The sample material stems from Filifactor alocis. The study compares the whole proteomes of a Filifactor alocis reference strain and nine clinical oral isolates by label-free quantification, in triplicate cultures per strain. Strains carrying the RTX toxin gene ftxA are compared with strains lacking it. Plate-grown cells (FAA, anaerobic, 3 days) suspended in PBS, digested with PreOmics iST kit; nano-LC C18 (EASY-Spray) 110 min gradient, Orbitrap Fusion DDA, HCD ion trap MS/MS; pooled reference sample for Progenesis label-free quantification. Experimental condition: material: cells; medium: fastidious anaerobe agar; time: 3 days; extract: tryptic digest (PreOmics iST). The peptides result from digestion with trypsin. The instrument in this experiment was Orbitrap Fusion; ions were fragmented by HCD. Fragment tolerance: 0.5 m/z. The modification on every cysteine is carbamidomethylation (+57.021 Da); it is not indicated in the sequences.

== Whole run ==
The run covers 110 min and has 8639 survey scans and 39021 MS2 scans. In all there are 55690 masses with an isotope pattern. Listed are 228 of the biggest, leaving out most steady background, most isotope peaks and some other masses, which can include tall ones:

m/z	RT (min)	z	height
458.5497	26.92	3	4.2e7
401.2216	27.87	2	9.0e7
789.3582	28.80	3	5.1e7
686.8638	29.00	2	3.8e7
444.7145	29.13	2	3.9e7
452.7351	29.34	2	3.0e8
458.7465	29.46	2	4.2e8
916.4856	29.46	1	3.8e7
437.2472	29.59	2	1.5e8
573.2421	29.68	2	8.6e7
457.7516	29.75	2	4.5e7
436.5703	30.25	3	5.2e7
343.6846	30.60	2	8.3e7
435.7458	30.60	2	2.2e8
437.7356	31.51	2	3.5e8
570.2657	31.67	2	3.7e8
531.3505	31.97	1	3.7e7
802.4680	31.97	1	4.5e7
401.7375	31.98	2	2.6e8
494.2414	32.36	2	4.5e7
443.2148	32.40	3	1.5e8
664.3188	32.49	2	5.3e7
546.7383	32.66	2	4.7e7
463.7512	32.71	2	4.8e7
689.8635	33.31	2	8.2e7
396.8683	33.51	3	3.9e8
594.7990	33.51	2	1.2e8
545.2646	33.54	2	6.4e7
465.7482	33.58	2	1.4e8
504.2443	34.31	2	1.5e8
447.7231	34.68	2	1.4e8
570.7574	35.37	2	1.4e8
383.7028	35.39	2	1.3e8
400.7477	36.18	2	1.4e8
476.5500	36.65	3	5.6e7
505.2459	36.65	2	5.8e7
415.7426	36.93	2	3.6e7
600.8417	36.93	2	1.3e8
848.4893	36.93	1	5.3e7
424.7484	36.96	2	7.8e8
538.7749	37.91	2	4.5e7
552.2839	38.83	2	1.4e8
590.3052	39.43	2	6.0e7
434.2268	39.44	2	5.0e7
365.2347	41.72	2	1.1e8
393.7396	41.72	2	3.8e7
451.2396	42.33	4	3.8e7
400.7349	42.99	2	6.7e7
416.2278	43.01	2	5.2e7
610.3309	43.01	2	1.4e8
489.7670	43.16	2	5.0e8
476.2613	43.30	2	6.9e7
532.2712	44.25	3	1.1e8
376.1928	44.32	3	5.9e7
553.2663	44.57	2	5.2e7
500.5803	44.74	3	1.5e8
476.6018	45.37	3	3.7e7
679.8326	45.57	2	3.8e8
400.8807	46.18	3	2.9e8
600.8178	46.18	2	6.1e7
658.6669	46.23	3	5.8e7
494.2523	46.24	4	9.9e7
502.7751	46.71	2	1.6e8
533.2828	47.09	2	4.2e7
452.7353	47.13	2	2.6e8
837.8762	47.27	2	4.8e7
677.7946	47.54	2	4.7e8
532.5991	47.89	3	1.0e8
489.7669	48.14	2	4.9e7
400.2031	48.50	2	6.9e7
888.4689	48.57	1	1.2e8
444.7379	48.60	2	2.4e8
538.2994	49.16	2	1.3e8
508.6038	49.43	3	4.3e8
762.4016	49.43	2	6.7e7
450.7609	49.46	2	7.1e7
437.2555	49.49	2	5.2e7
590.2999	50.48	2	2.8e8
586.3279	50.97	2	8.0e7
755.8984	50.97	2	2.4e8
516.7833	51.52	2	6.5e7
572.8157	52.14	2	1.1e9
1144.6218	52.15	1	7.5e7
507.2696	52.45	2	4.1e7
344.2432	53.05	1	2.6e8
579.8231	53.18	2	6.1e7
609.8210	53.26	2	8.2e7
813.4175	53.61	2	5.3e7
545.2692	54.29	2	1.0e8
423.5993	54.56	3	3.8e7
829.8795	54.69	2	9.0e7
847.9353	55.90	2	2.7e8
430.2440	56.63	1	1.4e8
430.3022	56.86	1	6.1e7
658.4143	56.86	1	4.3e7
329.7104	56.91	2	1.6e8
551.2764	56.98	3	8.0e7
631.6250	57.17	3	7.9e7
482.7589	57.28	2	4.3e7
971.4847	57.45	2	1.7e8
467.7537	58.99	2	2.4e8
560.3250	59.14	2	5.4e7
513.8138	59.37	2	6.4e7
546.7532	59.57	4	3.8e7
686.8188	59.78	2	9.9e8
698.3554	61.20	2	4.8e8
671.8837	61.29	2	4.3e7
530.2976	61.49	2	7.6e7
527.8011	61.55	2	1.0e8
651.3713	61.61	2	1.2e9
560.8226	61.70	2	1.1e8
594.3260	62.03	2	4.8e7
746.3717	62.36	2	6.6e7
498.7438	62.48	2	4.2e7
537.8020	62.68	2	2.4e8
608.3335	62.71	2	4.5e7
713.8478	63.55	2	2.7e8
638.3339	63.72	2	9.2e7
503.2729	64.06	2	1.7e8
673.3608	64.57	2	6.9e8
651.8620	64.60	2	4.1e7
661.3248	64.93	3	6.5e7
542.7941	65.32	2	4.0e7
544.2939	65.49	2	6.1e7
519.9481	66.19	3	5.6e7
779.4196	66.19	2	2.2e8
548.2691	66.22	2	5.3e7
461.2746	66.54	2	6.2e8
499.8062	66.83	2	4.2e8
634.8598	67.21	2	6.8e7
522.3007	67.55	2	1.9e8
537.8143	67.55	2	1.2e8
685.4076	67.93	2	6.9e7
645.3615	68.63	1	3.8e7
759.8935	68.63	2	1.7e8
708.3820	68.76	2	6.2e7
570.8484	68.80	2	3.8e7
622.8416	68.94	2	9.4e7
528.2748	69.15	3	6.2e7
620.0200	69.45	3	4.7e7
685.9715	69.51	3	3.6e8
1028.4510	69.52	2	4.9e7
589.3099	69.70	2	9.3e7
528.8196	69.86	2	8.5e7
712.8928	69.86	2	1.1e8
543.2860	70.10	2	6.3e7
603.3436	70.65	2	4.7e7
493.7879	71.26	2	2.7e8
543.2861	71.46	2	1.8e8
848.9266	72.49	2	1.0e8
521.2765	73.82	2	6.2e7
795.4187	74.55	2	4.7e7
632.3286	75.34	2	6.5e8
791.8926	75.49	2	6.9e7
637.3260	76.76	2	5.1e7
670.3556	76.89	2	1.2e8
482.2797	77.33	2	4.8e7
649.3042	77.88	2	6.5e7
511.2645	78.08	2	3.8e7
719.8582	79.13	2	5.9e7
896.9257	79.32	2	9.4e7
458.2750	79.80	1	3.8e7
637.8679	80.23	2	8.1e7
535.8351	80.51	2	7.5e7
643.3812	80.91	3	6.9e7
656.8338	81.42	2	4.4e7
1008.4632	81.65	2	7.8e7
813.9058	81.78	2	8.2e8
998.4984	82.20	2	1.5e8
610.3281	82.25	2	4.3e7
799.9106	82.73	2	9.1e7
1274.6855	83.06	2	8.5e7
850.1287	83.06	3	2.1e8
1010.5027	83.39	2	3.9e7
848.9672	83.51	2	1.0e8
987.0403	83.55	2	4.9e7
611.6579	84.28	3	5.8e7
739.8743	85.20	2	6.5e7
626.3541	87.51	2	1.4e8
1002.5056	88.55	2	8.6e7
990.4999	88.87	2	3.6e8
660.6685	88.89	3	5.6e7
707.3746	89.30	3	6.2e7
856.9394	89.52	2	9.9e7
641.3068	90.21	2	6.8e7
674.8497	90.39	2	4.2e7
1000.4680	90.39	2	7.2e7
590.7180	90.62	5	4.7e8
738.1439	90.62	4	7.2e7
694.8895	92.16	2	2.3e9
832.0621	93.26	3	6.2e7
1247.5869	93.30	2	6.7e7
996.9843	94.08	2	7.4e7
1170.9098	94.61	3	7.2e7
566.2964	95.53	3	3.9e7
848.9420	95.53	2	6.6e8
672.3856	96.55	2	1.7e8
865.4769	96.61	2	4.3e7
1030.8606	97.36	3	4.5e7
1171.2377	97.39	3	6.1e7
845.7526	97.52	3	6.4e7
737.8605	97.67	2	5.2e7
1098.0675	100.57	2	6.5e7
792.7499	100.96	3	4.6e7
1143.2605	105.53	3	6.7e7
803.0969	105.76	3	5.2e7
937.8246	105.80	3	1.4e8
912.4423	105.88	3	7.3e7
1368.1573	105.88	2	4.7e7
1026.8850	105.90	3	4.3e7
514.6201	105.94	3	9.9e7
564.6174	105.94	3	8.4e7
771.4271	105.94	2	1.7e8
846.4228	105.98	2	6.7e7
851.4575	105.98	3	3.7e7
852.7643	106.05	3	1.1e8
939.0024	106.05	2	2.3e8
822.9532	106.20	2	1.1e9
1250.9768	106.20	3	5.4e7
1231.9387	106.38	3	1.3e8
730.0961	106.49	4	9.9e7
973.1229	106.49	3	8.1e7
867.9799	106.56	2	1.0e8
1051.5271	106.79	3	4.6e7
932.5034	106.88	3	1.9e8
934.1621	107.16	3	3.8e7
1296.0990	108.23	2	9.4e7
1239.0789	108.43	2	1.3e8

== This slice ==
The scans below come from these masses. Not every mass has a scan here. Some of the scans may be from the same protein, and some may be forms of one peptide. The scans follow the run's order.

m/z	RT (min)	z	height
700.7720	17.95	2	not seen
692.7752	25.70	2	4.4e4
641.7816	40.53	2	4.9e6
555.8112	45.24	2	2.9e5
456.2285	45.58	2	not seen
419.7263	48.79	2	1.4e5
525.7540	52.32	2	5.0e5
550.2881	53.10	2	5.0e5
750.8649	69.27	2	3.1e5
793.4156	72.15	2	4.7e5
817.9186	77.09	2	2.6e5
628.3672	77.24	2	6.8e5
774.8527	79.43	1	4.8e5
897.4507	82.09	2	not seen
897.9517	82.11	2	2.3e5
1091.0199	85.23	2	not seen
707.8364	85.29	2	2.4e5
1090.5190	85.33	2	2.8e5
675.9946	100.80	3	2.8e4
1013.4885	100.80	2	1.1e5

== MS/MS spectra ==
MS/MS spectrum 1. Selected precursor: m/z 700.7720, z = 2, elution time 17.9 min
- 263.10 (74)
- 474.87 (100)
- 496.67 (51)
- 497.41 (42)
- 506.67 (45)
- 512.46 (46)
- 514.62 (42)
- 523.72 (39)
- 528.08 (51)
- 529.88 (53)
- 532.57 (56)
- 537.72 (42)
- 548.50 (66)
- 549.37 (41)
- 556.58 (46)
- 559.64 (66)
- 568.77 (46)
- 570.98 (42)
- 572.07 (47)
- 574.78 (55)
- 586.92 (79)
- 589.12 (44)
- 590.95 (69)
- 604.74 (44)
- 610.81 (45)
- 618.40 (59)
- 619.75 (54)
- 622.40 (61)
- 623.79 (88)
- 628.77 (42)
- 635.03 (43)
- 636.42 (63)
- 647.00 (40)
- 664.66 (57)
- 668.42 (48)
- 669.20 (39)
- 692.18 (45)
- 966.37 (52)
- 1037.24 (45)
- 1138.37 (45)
Assigned peaks:
m/z 966.37: y8+
m/z 1037.24: y9+
m/z 1138.37: y10+
m/z 263.10: b2+
m/z 692.18: parent-H2O++
Proposed sequence: M(ox)DTASEEEETDK
Estimated probability: 90%
Source protein: Chloride transporter, ClC family (HMPREF0389_01561, D6GTX1)

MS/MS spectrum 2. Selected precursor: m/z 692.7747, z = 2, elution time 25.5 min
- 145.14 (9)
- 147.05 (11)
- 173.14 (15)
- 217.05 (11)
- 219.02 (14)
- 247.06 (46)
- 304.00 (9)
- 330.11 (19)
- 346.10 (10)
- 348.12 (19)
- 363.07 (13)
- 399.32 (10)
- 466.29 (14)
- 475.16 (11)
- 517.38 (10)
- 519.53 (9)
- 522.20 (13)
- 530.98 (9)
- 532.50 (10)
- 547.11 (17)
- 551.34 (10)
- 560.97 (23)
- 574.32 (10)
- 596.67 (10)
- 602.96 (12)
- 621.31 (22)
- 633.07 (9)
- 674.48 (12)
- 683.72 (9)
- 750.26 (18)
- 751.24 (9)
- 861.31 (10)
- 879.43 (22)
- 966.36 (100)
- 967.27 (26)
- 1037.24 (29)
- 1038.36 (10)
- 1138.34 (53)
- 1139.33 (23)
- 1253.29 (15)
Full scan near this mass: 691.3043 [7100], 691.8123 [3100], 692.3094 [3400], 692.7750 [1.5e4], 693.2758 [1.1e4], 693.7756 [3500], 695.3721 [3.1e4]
Compared with scan 1, this peptide measures about 15.99 Da lighter. The peaks in common include that scan's y8+, y9+ and y10+. Moved by the same mass: scan 1's b2+ to 247.06.
Assigned peaks:
m/z 147.05: y1+
m/z 363.07: y3+
m/z 621.31: y5+
m/z 750.26: y6+
m/z 879.43: y7+
m/z 966.36: y8+
m/z 1037.24: y9+
m/z 1138.34: y10+
m/z 1253.29: y11+
m/z 247.06: b2+
m/z 348.12: b3+
m/z 346.10: y3-NH3+
m/z 861.31: y7-H2O+
m/z 330.11: b3-H2O+
m/z 219.02: a2+
m/z 683.72: parent-H2O++
m/z 751.24: y6+ isotope
m/z 967.27: y8+ isotope
m/z 1038.36: y9+ isotope
m/z 1139.33: y10+ isotope
Proposed sequence: MDTASEEEETDK
Estimated probability: 99%
Source protein: Chloride transporter, ClC family (HMPREF0389_01561, D6GTX1)

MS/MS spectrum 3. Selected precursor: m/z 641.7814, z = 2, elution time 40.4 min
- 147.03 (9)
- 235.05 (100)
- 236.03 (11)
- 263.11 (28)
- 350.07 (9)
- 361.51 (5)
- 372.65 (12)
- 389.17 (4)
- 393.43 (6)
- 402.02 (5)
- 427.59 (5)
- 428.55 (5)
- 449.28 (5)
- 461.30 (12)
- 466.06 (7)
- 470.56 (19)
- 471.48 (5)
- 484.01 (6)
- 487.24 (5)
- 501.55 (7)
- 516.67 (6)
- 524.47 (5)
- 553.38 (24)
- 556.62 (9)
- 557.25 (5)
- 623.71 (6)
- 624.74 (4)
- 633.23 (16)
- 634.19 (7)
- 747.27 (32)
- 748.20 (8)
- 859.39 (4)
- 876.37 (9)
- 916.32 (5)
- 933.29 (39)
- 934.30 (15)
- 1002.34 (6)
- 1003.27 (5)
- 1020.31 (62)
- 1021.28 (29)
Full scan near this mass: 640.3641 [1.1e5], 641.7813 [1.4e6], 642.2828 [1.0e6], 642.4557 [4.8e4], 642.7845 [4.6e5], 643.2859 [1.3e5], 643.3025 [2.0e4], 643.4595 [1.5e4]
Assigned peaks: nothing assigned
Proposed sequence: not identified

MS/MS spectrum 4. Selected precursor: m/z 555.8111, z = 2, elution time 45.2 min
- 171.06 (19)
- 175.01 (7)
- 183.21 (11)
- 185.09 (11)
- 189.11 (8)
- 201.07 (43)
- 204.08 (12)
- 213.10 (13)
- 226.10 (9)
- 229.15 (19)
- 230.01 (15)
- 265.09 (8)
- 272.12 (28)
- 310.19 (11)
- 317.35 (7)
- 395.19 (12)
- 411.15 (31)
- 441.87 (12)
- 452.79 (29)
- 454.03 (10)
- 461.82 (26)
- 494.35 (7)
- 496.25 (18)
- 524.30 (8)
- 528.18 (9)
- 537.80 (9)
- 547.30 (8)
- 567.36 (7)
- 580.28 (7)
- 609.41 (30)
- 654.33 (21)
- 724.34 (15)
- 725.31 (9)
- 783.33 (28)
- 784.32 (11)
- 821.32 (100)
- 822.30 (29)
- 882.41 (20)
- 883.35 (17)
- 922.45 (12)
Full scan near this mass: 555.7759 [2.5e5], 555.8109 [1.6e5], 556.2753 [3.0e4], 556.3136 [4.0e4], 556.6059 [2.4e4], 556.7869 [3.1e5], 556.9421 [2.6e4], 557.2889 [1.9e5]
Assigned peaks:
m/z 204.08: y2+
m/z 317.35: y3+
m/z 567.36: y5+
m/z 654.33: y6+
m/z 783.33: y7+
m/z 882.41: y8+
m/z 441.87: y8++
m/z 229.15: b2+
m/z 310.19: b3-H2O+
m/z 201.07: a2+
m/z 784.32: y7+ isotope
Proposed sequence: EVVESLHLGK
Estimated probability: 99%
Source protein: Isoleucine--tRNA ligase (ileS, D6GTD4)

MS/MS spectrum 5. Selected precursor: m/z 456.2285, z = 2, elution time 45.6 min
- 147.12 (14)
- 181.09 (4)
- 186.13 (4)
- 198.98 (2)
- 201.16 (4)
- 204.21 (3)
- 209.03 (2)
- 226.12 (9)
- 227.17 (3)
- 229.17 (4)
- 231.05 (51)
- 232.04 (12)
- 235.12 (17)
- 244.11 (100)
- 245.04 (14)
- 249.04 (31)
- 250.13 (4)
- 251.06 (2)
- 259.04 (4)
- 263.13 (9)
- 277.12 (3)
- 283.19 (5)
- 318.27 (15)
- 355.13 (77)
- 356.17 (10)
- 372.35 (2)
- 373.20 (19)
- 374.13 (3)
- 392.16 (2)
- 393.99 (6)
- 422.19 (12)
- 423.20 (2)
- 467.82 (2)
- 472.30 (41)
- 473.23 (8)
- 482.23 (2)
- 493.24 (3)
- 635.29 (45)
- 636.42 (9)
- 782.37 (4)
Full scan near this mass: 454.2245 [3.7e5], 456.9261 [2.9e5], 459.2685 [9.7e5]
Assigned peaks:
m/z 147.12: y1+
m/z 244.11: y2+
m/z 373.20: y3+
m/z 472.30: y4+
m/z 635.29: y5+
m/z 318.27: y5++
m/z 782.37: y6+
m/z 277.12: b2+
m/z 226.12: y2-H2O+
m/z 355.13: y3-H2O+
m/z 259.04: b2-H2O+
m/z 422.19: b3-H2O+
m/z 249.04: a2+
m/z 374.13: y3+ isotope
m/z 423.20: b3-H2O+ isotope
m/z 473.23: y4+ isotope
m/z 636.42: y5+ isotope
Proposed sequence: EFYVEPK
Estimated probability: 98%
Source protein: Isoleucine--tRNA ligase (ileS, D6GTD4)

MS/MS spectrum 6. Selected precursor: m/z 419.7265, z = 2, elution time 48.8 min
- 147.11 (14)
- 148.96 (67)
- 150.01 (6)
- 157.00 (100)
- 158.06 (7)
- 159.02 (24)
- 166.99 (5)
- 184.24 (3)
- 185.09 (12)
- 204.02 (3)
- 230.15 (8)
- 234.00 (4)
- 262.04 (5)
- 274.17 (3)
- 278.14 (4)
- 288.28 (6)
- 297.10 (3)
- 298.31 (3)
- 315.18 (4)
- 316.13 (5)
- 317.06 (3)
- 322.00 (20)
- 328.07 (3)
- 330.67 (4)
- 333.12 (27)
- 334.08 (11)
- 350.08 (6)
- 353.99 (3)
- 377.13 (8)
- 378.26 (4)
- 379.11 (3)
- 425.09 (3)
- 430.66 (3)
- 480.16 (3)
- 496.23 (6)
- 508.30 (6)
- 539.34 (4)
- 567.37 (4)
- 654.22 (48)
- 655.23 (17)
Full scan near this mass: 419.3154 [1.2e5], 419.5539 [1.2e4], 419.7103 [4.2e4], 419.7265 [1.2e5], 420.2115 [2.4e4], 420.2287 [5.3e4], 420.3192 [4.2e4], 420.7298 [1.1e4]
Assigned peaks:
m/z 147.11: y1+
m/z 333.12: y2+
m/z 496.23: y3+
m/z 654.22: y5+
m/z 185.09: b2+
m/z 316.13: y2-NH3+
m/z 157.00: a2+
m/z 159.02: immonium W
m/z 655.23: y5+ isotope
Proposed sequence: AISAYWK
Estimated probability: 85%
Source protein: Isoleucine--tRNA ligase (ileS, D6GTD4)

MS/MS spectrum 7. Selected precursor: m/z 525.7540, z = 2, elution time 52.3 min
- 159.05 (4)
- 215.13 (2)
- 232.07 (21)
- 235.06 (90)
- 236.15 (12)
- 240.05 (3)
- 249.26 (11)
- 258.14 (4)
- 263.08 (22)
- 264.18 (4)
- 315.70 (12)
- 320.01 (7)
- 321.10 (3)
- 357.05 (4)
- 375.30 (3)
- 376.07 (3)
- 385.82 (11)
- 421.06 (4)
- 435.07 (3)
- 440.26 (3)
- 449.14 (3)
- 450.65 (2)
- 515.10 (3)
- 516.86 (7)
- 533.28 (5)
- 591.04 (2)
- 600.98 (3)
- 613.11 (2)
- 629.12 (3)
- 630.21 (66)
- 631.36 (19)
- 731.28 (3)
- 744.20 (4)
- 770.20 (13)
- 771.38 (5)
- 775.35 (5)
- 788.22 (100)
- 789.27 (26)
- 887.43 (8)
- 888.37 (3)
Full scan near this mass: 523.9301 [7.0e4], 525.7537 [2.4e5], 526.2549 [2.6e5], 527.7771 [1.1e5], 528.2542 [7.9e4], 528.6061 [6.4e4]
Assigned peaks:
m/z 232.07: y2+
m/z 533.28: y4+
m/z 630.21: y5+
m/z 315.70: y5++
m/z 731.28: y6+
m/z 788.22: y7+
m/z 887.43: y8+
m/z 263.08: b2+
m/z 320.01: b3+
m/z 421.06: b4+
m/z 215.13: y2-NH3+
m/z 515.10: y4-H2O+
m/z 613.11: y5-NH3+
m/z 770.20: y7-H2O+
m/z 385.82: y7-H2O++
m/z 235.06: a2+
m/z 516.86: parent-H2O++
m/z 159.05: immonium W
m/z 631.36: y5+ isotope
m/z 789.27: y7+ isotope
m/z 888.37: y8+ isotope
Proposed sequence: YVGTPWDGR
Estimated probability: 99%
Source protein: Isoleucine--tRNA ligase (ileS, D6GTD4)

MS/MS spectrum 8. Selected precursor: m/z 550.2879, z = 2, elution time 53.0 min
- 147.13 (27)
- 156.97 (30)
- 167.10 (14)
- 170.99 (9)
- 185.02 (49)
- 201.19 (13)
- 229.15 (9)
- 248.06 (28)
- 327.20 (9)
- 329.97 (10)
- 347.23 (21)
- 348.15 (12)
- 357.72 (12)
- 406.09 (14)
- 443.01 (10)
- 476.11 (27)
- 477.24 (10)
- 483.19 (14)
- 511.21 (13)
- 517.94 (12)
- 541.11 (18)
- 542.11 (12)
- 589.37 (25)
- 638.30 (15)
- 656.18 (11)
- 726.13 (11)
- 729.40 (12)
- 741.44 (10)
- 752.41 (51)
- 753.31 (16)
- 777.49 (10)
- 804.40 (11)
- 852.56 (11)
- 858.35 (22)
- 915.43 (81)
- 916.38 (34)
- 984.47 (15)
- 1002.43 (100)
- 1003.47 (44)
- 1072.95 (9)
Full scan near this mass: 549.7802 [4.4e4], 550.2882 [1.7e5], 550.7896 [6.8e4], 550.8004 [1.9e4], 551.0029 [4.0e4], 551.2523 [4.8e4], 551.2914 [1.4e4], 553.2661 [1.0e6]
Assigned peaks:
m/z 147.13: y1+
m/z 248.06: y2+
m/z 347.23: y3+
m/z 476.11: y4+
m/z 589.37: y5+
m/z 752.41: y6+
m/z 915.43: y7+
m/z 1002.43: y8+
m/z 185.02: b2+
m/z 348.15: b3+
m/z 511.21: b4+
m/z 984.47: y8-H2O+
m/z 167.10: b2-H2O+
m/z 156.97: a2+
m/z 483.19: a4+
m/z 541.11: parent-H2O++
m/z 477.24: y4+ isotope
m/z 916.38: y7+ isotope
m/z 1003.47: y8+ isotope
Proposed sequence: PSYYIEVTK
Estimated probability: 99%
Source protein: Isoleucine--tRNA ligase (ileS, D6GTD4)

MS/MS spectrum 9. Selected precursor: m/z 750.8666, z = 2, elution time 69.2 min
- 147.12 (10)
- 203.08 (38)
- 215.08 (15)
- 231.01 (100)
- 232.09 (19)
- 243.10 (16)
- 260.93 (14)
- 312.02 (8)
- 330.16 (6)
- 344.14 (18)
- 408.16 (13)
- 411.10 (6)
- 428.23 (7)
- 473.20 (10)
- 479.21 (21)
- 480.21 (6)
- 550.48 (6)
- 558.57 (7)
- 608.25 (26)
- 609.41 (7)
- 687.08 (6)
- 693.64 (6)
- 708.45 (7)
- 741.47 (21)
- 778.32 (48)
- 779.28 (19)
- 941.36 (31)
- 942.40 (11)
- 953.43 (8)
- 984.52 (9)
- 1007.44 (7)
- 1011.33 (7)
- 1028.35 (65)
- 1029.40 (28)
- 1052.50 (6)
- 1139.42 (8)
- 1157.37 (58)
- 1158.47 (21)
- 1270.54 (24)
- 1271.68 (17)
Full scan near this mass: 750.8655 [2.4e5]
Assigned peaks:
m/z 147.12: y1+
m/z 260.93: y2+
m/z 408.16: y3+
m/z 479.21: y4+
m/z 608.25: y5+
m/z 778.32: y7+
m/z 941.36: y8+
m/z 1028.35: y9+
m/z 1157.37: y10+
m/z 1270.54: y11+
m/z 231.01: b2+
m/z 344.14: b3+
m/z 473.20: b4+
m/z 243.10: y2-H2O+
m/z 1011.33: y9-NH3+
m/z 1139.42: y10-H2O+
m/z 203.08: a2+
m/z 480.21: y4+ isotope
m/z 609.41: y5+ isotope
m/z 779.28: y7+ isotope
m/z 942.40: y8+ isotope
m/z 1029.40: y9+ isotope
m/z 1158.47: y10+ isotope
m/z 1271.68: y11+ isotope
Proposed sequence: TEIESYGIEAFNK
Estimated probability: 99%
Source protein: Isoleucine--tRNA ligase (ileS, D6GTD4)

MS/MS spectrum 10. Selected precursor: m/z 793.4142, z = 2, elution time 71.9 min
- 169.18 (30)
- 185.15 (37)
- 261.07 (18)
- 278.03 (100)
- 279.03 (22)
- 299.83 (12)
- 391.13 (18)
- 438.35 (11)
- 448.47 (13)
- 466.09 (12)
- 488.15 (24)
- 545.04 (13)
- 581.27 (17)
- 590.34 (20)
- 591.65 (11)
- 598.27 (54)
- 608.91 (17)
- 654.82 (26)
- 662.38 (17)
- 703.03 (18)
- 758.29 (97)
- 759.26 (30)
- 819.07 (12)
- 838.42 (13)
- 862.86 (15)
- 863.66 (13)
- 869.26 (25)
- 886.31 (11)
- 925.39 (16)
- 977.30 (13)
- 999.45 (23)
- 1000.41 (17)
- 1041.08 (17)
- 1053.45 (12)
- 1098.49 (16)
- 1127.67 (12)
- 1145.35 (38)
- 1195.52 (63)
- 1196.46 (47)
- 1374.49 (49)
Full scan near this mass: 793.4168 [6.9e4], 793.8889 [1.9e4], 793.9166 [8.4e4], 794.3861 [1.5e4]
Assigned peaks:
m/z 758.29: y7+
m/z 886.31: y8+
m/z 999.45: y9+
m/z 1098.49: y10+
m/z 1195.52: y11+
m/z 598.27: y11++
m/z 654.82: y12++
m/z 278.03: b2+
m/z 391.13: b3+
m/z 488.15: b4+
m/z 925.39: b8+
m/z 869.26: y8-NH3+
m/z 703.03: y13-H2O++
m/z 261.07: b2-NH3+
m/z 759.26: y7+ isotope
m/z 1000.41: y9+ isotope
m/z 1196.46: y11+ isotope
Proposed sequence: YNLPVLQPVNDEGK
Estimated probability: 99%
Source protein: Isoleucine--tRNA ligase (ileS, D6GTD4)

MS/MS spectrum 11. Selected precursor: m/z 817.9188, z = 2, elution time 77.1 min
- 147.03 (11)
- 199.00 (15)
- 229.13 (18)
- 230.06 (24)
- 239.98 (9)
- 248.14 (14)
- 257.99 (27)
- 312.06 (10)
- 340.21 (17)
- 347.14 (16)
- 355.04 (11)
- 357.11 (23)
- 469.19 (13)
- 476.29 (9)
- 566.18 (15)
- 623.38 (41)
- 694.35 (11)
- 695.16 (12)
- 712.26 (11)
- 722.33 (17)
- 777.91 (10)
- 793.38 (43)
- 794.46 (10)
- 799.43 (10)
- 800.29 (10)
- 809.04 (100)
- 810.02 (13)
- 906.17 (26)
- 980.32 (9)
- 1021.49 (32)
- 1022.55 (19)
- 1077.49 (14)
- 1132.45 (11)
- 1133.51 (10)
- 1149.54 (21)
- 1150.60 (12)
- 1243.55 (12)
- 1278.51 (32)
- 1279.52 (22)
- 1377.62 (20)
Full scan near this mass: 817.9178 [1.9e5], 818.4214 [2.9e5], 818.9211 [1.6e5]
Assigned peaks:
m/z 147.03: y1+
m/z 248.14: y2+
m/z 347.14: y3+
m/z 476.29: y4+
m/z 623.38: y5+
m/z 722.33: y6+
m/z 793.38: y7+
m/z 1021.49: y9+
m/z 1149.54: y10+
m/z 1278.51: y11+
m/z 1377.62: y12+
m/z 257.99: b2+
m/z 357.11: b3+
m/z 1132.45: y10-NH3+
m/z 239.98: b2-H2O+
m/z 340.21: b3-NH3+
m/z 469.19: b4-NH3+
m/z 712.26: b6-NH3+
m/z 230.06: a2+ or y2-H2O+
m/z 809.04: parent-H2O++
m/z 794.46: y7+ isotope
m/z 1022.55: y9+ isotope
m/z 1150.60: y10+ isotope
m/z 1279.52: y11+ isotope
Proposed sequence: QEVEQDLAVFEVTK
Estimated probability: 99%
Source protein: Isoleucine--tRNA ligase (ileS, D6GTD4)

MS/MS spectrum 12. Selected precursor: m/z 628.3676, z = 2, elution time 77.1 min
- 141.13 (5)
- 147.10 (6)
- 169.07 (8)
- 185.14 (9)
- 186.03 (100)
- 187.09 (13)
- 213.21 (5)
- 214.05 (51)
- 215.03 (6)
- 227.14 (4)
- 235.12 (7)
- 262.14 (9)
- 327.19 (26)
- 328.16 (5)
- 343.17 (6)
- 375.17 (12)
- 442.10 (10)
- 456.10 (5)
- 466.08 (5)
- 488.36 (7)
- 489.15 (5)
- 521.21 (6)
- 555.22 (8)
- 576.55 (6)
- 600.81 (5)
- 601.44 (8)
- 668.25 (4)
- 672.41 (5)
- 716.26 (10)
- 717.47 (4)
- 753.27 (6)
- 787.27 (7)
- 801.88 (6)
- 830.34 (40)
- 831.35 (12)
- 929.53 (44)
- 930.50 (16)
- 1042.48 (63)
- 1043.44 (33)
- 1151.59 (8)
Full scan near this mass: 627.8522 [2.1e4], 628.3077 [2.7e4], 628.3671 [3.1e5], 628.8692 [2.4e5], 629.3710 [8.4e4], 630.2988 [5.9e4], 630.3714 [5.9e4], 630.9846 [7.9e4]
Assigned peaks:
m/z 147.10: y1+
m/z 262.14: y2+
m/z 375.17: y3+
m/z 488.36: y4+
m/z 601.44: y5+
m/z 716.26: y6+
m/z 830.34: y7+
m/z 929.53: y8+
m/z 1042.48: y9+
m/z 214.05: b2+
m/z 327.19: b3+
m/z 186.03: a2+
m/z 831.35: y7+ isotope
m/z 930.50: y8+ isotope
m/z 1043.44: y9+ isotope
Proposed sequence: NVLVNDLILDK
Estimated probability: 99%
Source protein: Isoleucine--tRNA ligase (ileS, D6GTD4)

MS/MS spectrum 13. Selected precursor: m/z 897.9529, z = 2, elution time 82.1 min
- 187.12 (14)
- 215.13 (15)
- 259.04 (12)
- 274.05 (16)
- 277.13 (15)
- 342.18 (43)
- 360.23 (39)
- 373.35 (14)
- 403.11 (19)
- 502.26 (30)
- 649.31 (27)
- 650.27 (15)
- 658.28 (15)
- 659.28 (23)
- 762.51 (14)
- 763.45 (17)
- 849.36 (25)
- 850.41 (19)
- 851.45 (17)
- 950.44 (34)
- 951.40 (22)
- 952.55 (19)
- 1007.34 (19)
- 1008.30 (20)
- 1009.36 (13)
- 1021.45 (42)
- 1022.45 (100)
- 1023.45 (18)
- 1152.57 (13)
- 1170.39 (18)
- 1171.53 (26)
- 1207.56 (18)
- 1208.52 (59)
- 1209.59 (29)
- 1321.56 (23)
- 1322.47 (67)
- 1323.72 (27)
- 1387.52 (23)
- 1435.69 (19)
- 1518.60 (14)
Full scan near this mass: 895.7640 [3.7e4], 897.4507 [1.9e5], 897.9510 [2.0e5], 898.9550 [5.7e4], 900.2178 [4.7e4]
Assigned peaks:
m/z 274.05: y2+
m/z 403.11: y3+
m/z 502.26: y4+
m/z 649.31: y5+
m/z 762.51: y6+
m/z 849.36: y7+
m/z 950.44: y8+
m/z 1021.45: y9+
m/z 1207.56: y11+
m/z 1321.56: y12+
m/z 259.04: b2+
m/z 360.23: b3+
m/z 1518.60: y14-NH3+
m/z 342.18: b3-H2O+
m/z 650.27: y5+ isotope
m/z 951.40: y8+ isotope
Proposed sequence: EETLNGEATSLFVERV selected as M+1
Estimated probability: 95%
Source protein: Isoleucine--tRNA ligase (ileS, D6GTD4)

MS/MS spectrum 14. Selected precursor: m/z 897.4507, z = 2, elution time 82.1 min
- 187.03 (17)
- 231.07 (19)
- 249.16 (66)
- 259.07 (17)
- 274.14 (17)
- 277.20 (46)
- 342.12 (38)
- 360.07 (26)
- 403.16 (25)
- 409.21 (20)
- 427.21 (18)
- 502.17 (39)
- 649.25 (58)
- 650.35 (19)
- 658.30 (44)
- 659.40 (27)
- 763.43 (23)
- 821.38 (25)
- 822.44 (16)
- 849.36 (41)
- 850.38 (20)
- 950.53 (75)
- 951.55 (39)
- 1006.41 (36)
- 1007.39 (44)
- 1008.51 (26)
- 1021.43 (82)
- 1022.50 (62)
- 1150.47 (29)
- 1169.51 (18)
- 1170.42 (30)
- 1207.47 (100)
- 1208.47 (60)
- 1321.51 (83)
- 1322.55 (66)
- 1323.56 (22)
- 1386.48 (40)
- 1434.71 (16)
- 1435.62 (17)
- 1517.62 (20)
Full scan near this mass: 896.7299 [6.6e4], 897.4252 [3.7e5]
Assigned peaks:
m/z 274.14: y2+
m/z 403.16: y3+
m/z 502.17: y4+
m/z 649.25: y5+
m/z 849.36: y7+
m/z 950.53: y8+
m/z 1021.43: y9+
m/z 1150.47: y10+
m/z 1207.47: y11+
m/z 1321.51: y12+
m/z 1434.71: y13+
m/z 259.07: b2+
m/z 360.07: b3+
m/z 1517.62: y14-H2O+
m/z 231.07: a2+
m/z 650.35: y5+ isotope
m/z 850.38: y7+ isotope
m/z 951.55: y8+ isotope
m/z 1022.50: y9+ isotope
m/z 1208.47: y11+ isotope
m/z 1322.55: y12+ isotope
m/z 1435.62: y13+ isotope
Proposed sequence: EETLNGEATSLFVERV
Estimated probability: 99%
Source protein: Isoleucine--tRNA ligase (ileS, D6GTD4)

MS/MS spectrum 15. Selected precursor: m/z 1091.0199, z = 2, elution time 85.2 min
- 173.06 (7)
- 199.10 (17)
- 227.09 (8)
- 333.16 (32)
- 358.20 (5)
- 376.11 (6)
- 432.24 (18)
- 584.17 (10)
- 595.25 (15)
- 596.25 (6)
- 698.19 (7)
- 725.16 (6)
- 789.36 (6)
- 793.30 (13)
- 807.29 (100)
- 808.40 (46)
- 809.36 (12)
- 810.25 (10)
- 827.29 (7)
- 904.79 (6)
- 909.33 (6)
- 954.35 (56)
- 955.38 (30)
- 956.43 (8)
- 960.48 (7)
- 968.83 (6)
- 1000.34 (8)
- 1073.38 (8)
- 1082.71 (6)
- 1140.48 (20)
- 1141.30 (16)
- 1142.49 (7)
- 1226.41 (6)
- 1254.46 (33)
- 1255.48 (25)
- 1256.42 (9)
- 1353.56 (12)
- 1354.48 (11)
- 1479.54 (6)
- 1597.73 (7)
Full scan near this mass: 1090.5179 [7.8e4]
Assigned peaks:
m/z 333.16: y3+
m/z 432.24: y4+
m/z 595.25: y5+
m/z 807.29: y7+
m/z 954.35: y8+
m/z 1140.48: y9+
m/z 1254.46: y10+
m/z 1353.56: y11+
m/z 227.09: b2+
m/z 584.17: b5+
m/z 698.19: b6+
m/z 827.29: b7+
m/z 1226.41: b10+
m/z 789.36: y7-H2O+
m/z 909.33: b8-NH3+
m/z 199.10: a2+
m/z 596.25: y5+ isotope
m/z 808.40: y7+ isotope
m/z 955.38: y8+ isotope
m/z 1141.30: y9+ isotope
m/z 1255.48: y10+ isotope
m/z 1354.48: y11+ isotope
Proposed sequence: LIENNNEVNWFPDYVGEK selected as M+1
Estimated probability: 99%
Source protein: Isoleucine--tRNA ligase (ileS, D6GTD4)

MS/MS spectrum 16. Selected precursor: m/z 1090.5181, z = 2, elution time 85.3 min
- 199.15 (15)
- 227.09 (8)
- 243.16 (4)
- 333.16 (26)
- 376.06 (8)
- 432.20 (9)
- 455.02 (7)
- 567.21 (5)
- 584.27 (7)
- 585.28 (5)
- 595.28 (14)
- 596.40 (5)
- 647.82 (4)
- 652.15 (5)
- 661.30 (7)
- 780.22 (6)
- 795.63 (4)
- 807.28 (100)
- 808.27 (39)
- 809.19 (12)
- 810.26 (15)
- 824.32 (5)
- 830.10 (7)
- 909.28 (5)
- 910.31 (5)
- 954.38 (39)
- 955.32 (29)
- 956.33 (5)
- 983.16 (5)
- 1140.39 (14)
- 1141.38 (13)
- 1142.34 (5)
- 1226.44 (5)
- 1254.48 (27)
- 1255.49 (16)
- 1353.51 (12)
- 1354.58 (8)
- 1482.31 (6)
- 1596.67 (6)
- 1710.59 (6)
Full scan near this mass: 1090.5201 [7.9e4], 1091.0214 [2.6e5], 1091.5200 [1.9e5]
Assigned peaks:
m/z 333.16: y3+
m/z 432.20: y4+
m/z 595.28: y5+
m/z 807.28: y7+
m/z 954.38: y8+
m/z 1140.39: y9+
m/z 1254.48: y10+
m/z 1353.51: y11+
m/z 1596.67: y13+
m/z 1710.59: y14+
m/z 227.09: b2+
m/z 584.27: b5+
m/z 1226.44: b10+
m/z 567.21: b5-NH3+
m/z 810.26: b7-NH3+
m/z 909.28: b8-NH3+
m/z 199.15: a2+
m/z 596.40: y5+ isotope
m/z 808.27: y7+ isotope
m/z 955.32: y8+ isotope
m/z 1255.49: y10+ isotope
m/z 1354.58: y11+ isotope
Proposed sequence: LIENNNEVNWFPDYVGEK
Estimated probability: 99%
Source protein: Isoleucine--tRNA ligase (ileS, D6GTD4)

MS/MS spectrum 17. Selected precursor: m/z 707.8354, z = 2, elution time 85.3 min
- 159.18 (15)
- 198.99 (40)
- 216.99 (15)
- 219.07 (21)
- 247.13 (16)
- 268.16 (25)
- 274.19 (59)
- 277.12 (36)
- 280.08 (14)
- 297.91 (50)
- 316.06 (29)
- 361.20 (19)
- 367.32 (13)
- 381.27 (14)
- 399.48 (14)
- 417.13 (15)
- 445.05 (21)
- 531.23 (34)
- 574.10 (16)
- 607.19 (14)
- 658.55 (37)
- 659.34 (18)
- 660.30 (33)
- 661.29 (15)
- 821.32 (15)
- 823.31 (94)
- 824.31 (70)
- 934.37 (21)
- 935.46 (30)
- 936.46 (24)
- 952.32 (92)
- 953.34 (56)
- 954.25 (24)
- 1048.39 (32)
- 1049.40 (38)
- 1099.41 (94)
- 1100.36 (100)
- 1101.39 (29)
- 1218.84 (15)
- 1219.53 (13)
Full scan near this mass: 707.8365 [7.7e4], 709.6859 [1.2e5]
Assigned peaks:
m/z 361.20: y2+
m/z 531.23: y4+
m/z 660.30: y5+
m/z 823.31: y6+
m/z 952.32: y7+
m/z 1099.41: y8+
m/z 216.99: b2+
m/z 316.06: b3+
m/z 934.37: y7-H2O+
m/z 198.99: b2-H2O+
m/z 445.05: b4-H2O+
m/z 574.10: b5-H2O+
m/z 159.18: immonium W
m/z 661.29: y5+ isotope
m/z 953.34: y7+ isotope
Proposed sequence: ESVFEYEGLWR
Estimated probability: 99%
Source protein: Isoleucine--tRNA ligase (ileS, D6GTD4)

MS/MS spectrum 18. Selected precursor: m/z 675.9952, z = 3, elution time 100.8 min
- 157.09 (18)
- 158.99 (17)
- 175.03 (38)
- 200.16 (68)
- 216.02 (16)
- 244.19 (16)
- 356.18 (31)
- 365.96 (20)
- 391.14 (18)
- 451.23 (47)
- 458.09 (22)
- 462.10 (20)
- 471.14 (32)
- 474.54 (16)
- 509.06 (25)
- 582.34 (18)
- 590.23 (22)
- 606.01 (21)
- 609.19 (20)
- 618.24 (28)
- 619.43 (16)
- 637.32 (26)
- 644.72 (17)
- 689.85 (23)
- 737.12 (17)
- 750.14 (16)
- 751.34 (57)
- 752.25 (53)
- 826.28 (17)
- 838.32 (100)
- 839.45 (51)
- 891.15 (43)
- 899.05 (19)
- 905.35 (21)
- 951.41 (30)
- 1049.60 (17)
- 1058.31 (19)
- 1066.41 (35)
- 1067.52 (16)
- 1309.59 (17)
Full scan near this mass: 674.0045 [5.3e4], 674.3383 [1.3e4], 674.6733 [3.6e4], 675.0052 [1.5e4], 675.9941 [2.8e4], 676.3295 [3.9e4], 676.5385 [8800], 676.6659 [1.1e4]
Assigned peaks:
m/z 175.03: y1+
m/z 451.23: y3+
m/z 637.32: y4+
m/z 751.34: y5+
m/z 838.32: y6+
m/z 951.41: y7+
m/z 1066.41: y8+
m/z 1309.59: y10+
m/z 356.18: b3+
m/z 471.14: b4+
m/z 618.24: b5+
m/z 157.09: y1-H2O+
m/z 200.16: a2+
m/z 590.23: a5+
m/z 158.99: immonium W
m/z 839.45: y6+ isotope
m/z 1067.52: y8+ isotope
Proposed sequence: NIQDFVNEDLSNWYIR
Estimated probability: 99%
Source protein: Isoleucine--tRNA ligase (ileS, D6GTD4)

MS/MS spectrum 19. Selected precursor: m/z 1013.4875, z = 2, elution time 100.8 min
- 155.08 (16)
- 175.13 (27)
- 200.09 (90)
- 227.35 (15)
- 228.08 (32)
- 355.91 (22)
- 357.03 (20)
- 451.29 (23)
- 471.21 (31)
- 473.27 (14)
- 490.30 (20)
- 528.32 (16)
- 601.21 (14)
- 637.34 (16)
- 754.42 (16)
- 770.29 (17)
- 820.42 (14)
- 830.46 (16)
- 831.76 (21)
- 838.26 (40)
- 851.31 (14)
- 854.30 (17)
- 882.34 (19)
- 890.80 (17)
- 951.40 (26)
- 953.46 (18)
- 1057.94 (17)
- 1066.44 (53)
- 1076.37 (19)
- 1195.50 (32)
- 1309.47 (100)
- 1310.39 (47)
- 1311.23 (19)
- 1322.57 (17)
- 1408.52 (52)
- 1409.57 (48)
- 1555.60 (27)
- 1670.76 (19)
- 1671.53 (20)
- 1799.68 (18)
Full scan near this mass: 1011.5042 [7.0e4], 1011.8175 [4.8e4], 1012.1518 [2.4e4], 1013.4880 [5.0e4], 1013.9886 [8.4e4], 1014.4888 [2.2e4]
The same neutral mass as scan 18, at another charge and at about the same time. Recurring here: that scan's b4+, y1+, y3+, y4+, y6+, y7+, y8+ and y10+.
Assigned peaks:
m/z 175.13: y1+
m/z 451.29: y3+
m/z 637.34: y4+
m/z 838.26: y6+
m/z 951.40: y7+
m/z 1066.44: y8+
m/z 1195.50: y9+
m/z 1309.47: y10+
m/z 1408.52: y11+
m/z 1555.60: y12+
m/z 1670.76: y13+
m/z 228.08: b2+
m/z 355.91: b3+
m/z 471.21: b4+
m/z 820.42: y6-H2O+
m/z 890.80: y14-H2O++
m/z 601.21: b5-NH3+
m/z 200.09: a2+
m/z 1310.39: y10+ isotope
m/z 1409.57: y11+ isotope
Proposed sequence: NIQDFVNEDLSNWYIR
Estimated probability: 99%
Source protein: Isoleucine--tRNA ligase (ileS, D6GTD4)

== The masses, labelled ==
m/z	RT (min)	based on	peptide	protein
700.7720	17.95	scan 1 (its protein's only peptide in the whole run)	M(ox)DTASEEEETDK	Chloride transporter, ClC family (D6GTX1) (rests on one peptide)
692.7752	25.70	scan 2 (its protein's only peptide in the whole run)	MDTASEEEETDK	Chloride transporter, ClC family (D6GTX1) (rests on one peptide)
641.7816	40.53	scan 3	unknown	-
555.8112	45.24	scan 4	EVVESLHLGK	ileS
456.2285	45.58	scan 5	EFYVEPK	ileS
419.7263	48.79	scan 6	AISAYWK	ileS
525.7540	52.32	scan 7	YVGTPWDGR	ileS
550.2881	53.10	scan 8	PSYYIEVTK	ileS
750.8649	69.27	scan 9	TEIESYGIEAFNK	ileS
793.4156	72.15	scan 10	YNLPVLQPVNDEGK	ileS
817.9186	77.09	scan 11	QEVEQDLAVFEVTK	ileS
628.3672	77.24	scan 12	NVLVNDLILDK	ileS
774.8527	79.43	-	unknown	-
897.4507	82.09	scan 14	EETLNGEATSLFVERV	ileS
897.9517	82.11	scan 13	EETLNGEATSLFVERV selected as M+1	ileS
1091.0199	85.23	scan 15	LIENNNEVNWFPDYVGEK selected as M+1	ileS
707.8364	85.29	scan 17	ESVFEYEGLWR	ileS
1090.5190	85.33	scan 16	LIENNNEVNWFPDYVGEK	ileS
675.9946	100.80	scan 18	NIQDFVNEDLSNWYIR	ileS
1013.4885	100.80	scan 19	NIQDFVNEDLSNWYIR	ileS

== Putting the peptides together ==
- Scans 4, 5, 6, 7, 8, 9, 10, 11, 12, 13, 14, 15, 16, 17, 18 and 19: 13 peptides of Isoleucine--tRNA ligase (ileS, D6GTD4). These scans cover residues 18-24, 107-119, 123-133, 334-356, 403-411, 416-433, 578-588, 667-673, 691-704, 708-723, 895-904 and 1020-1035 of its 1035 residues.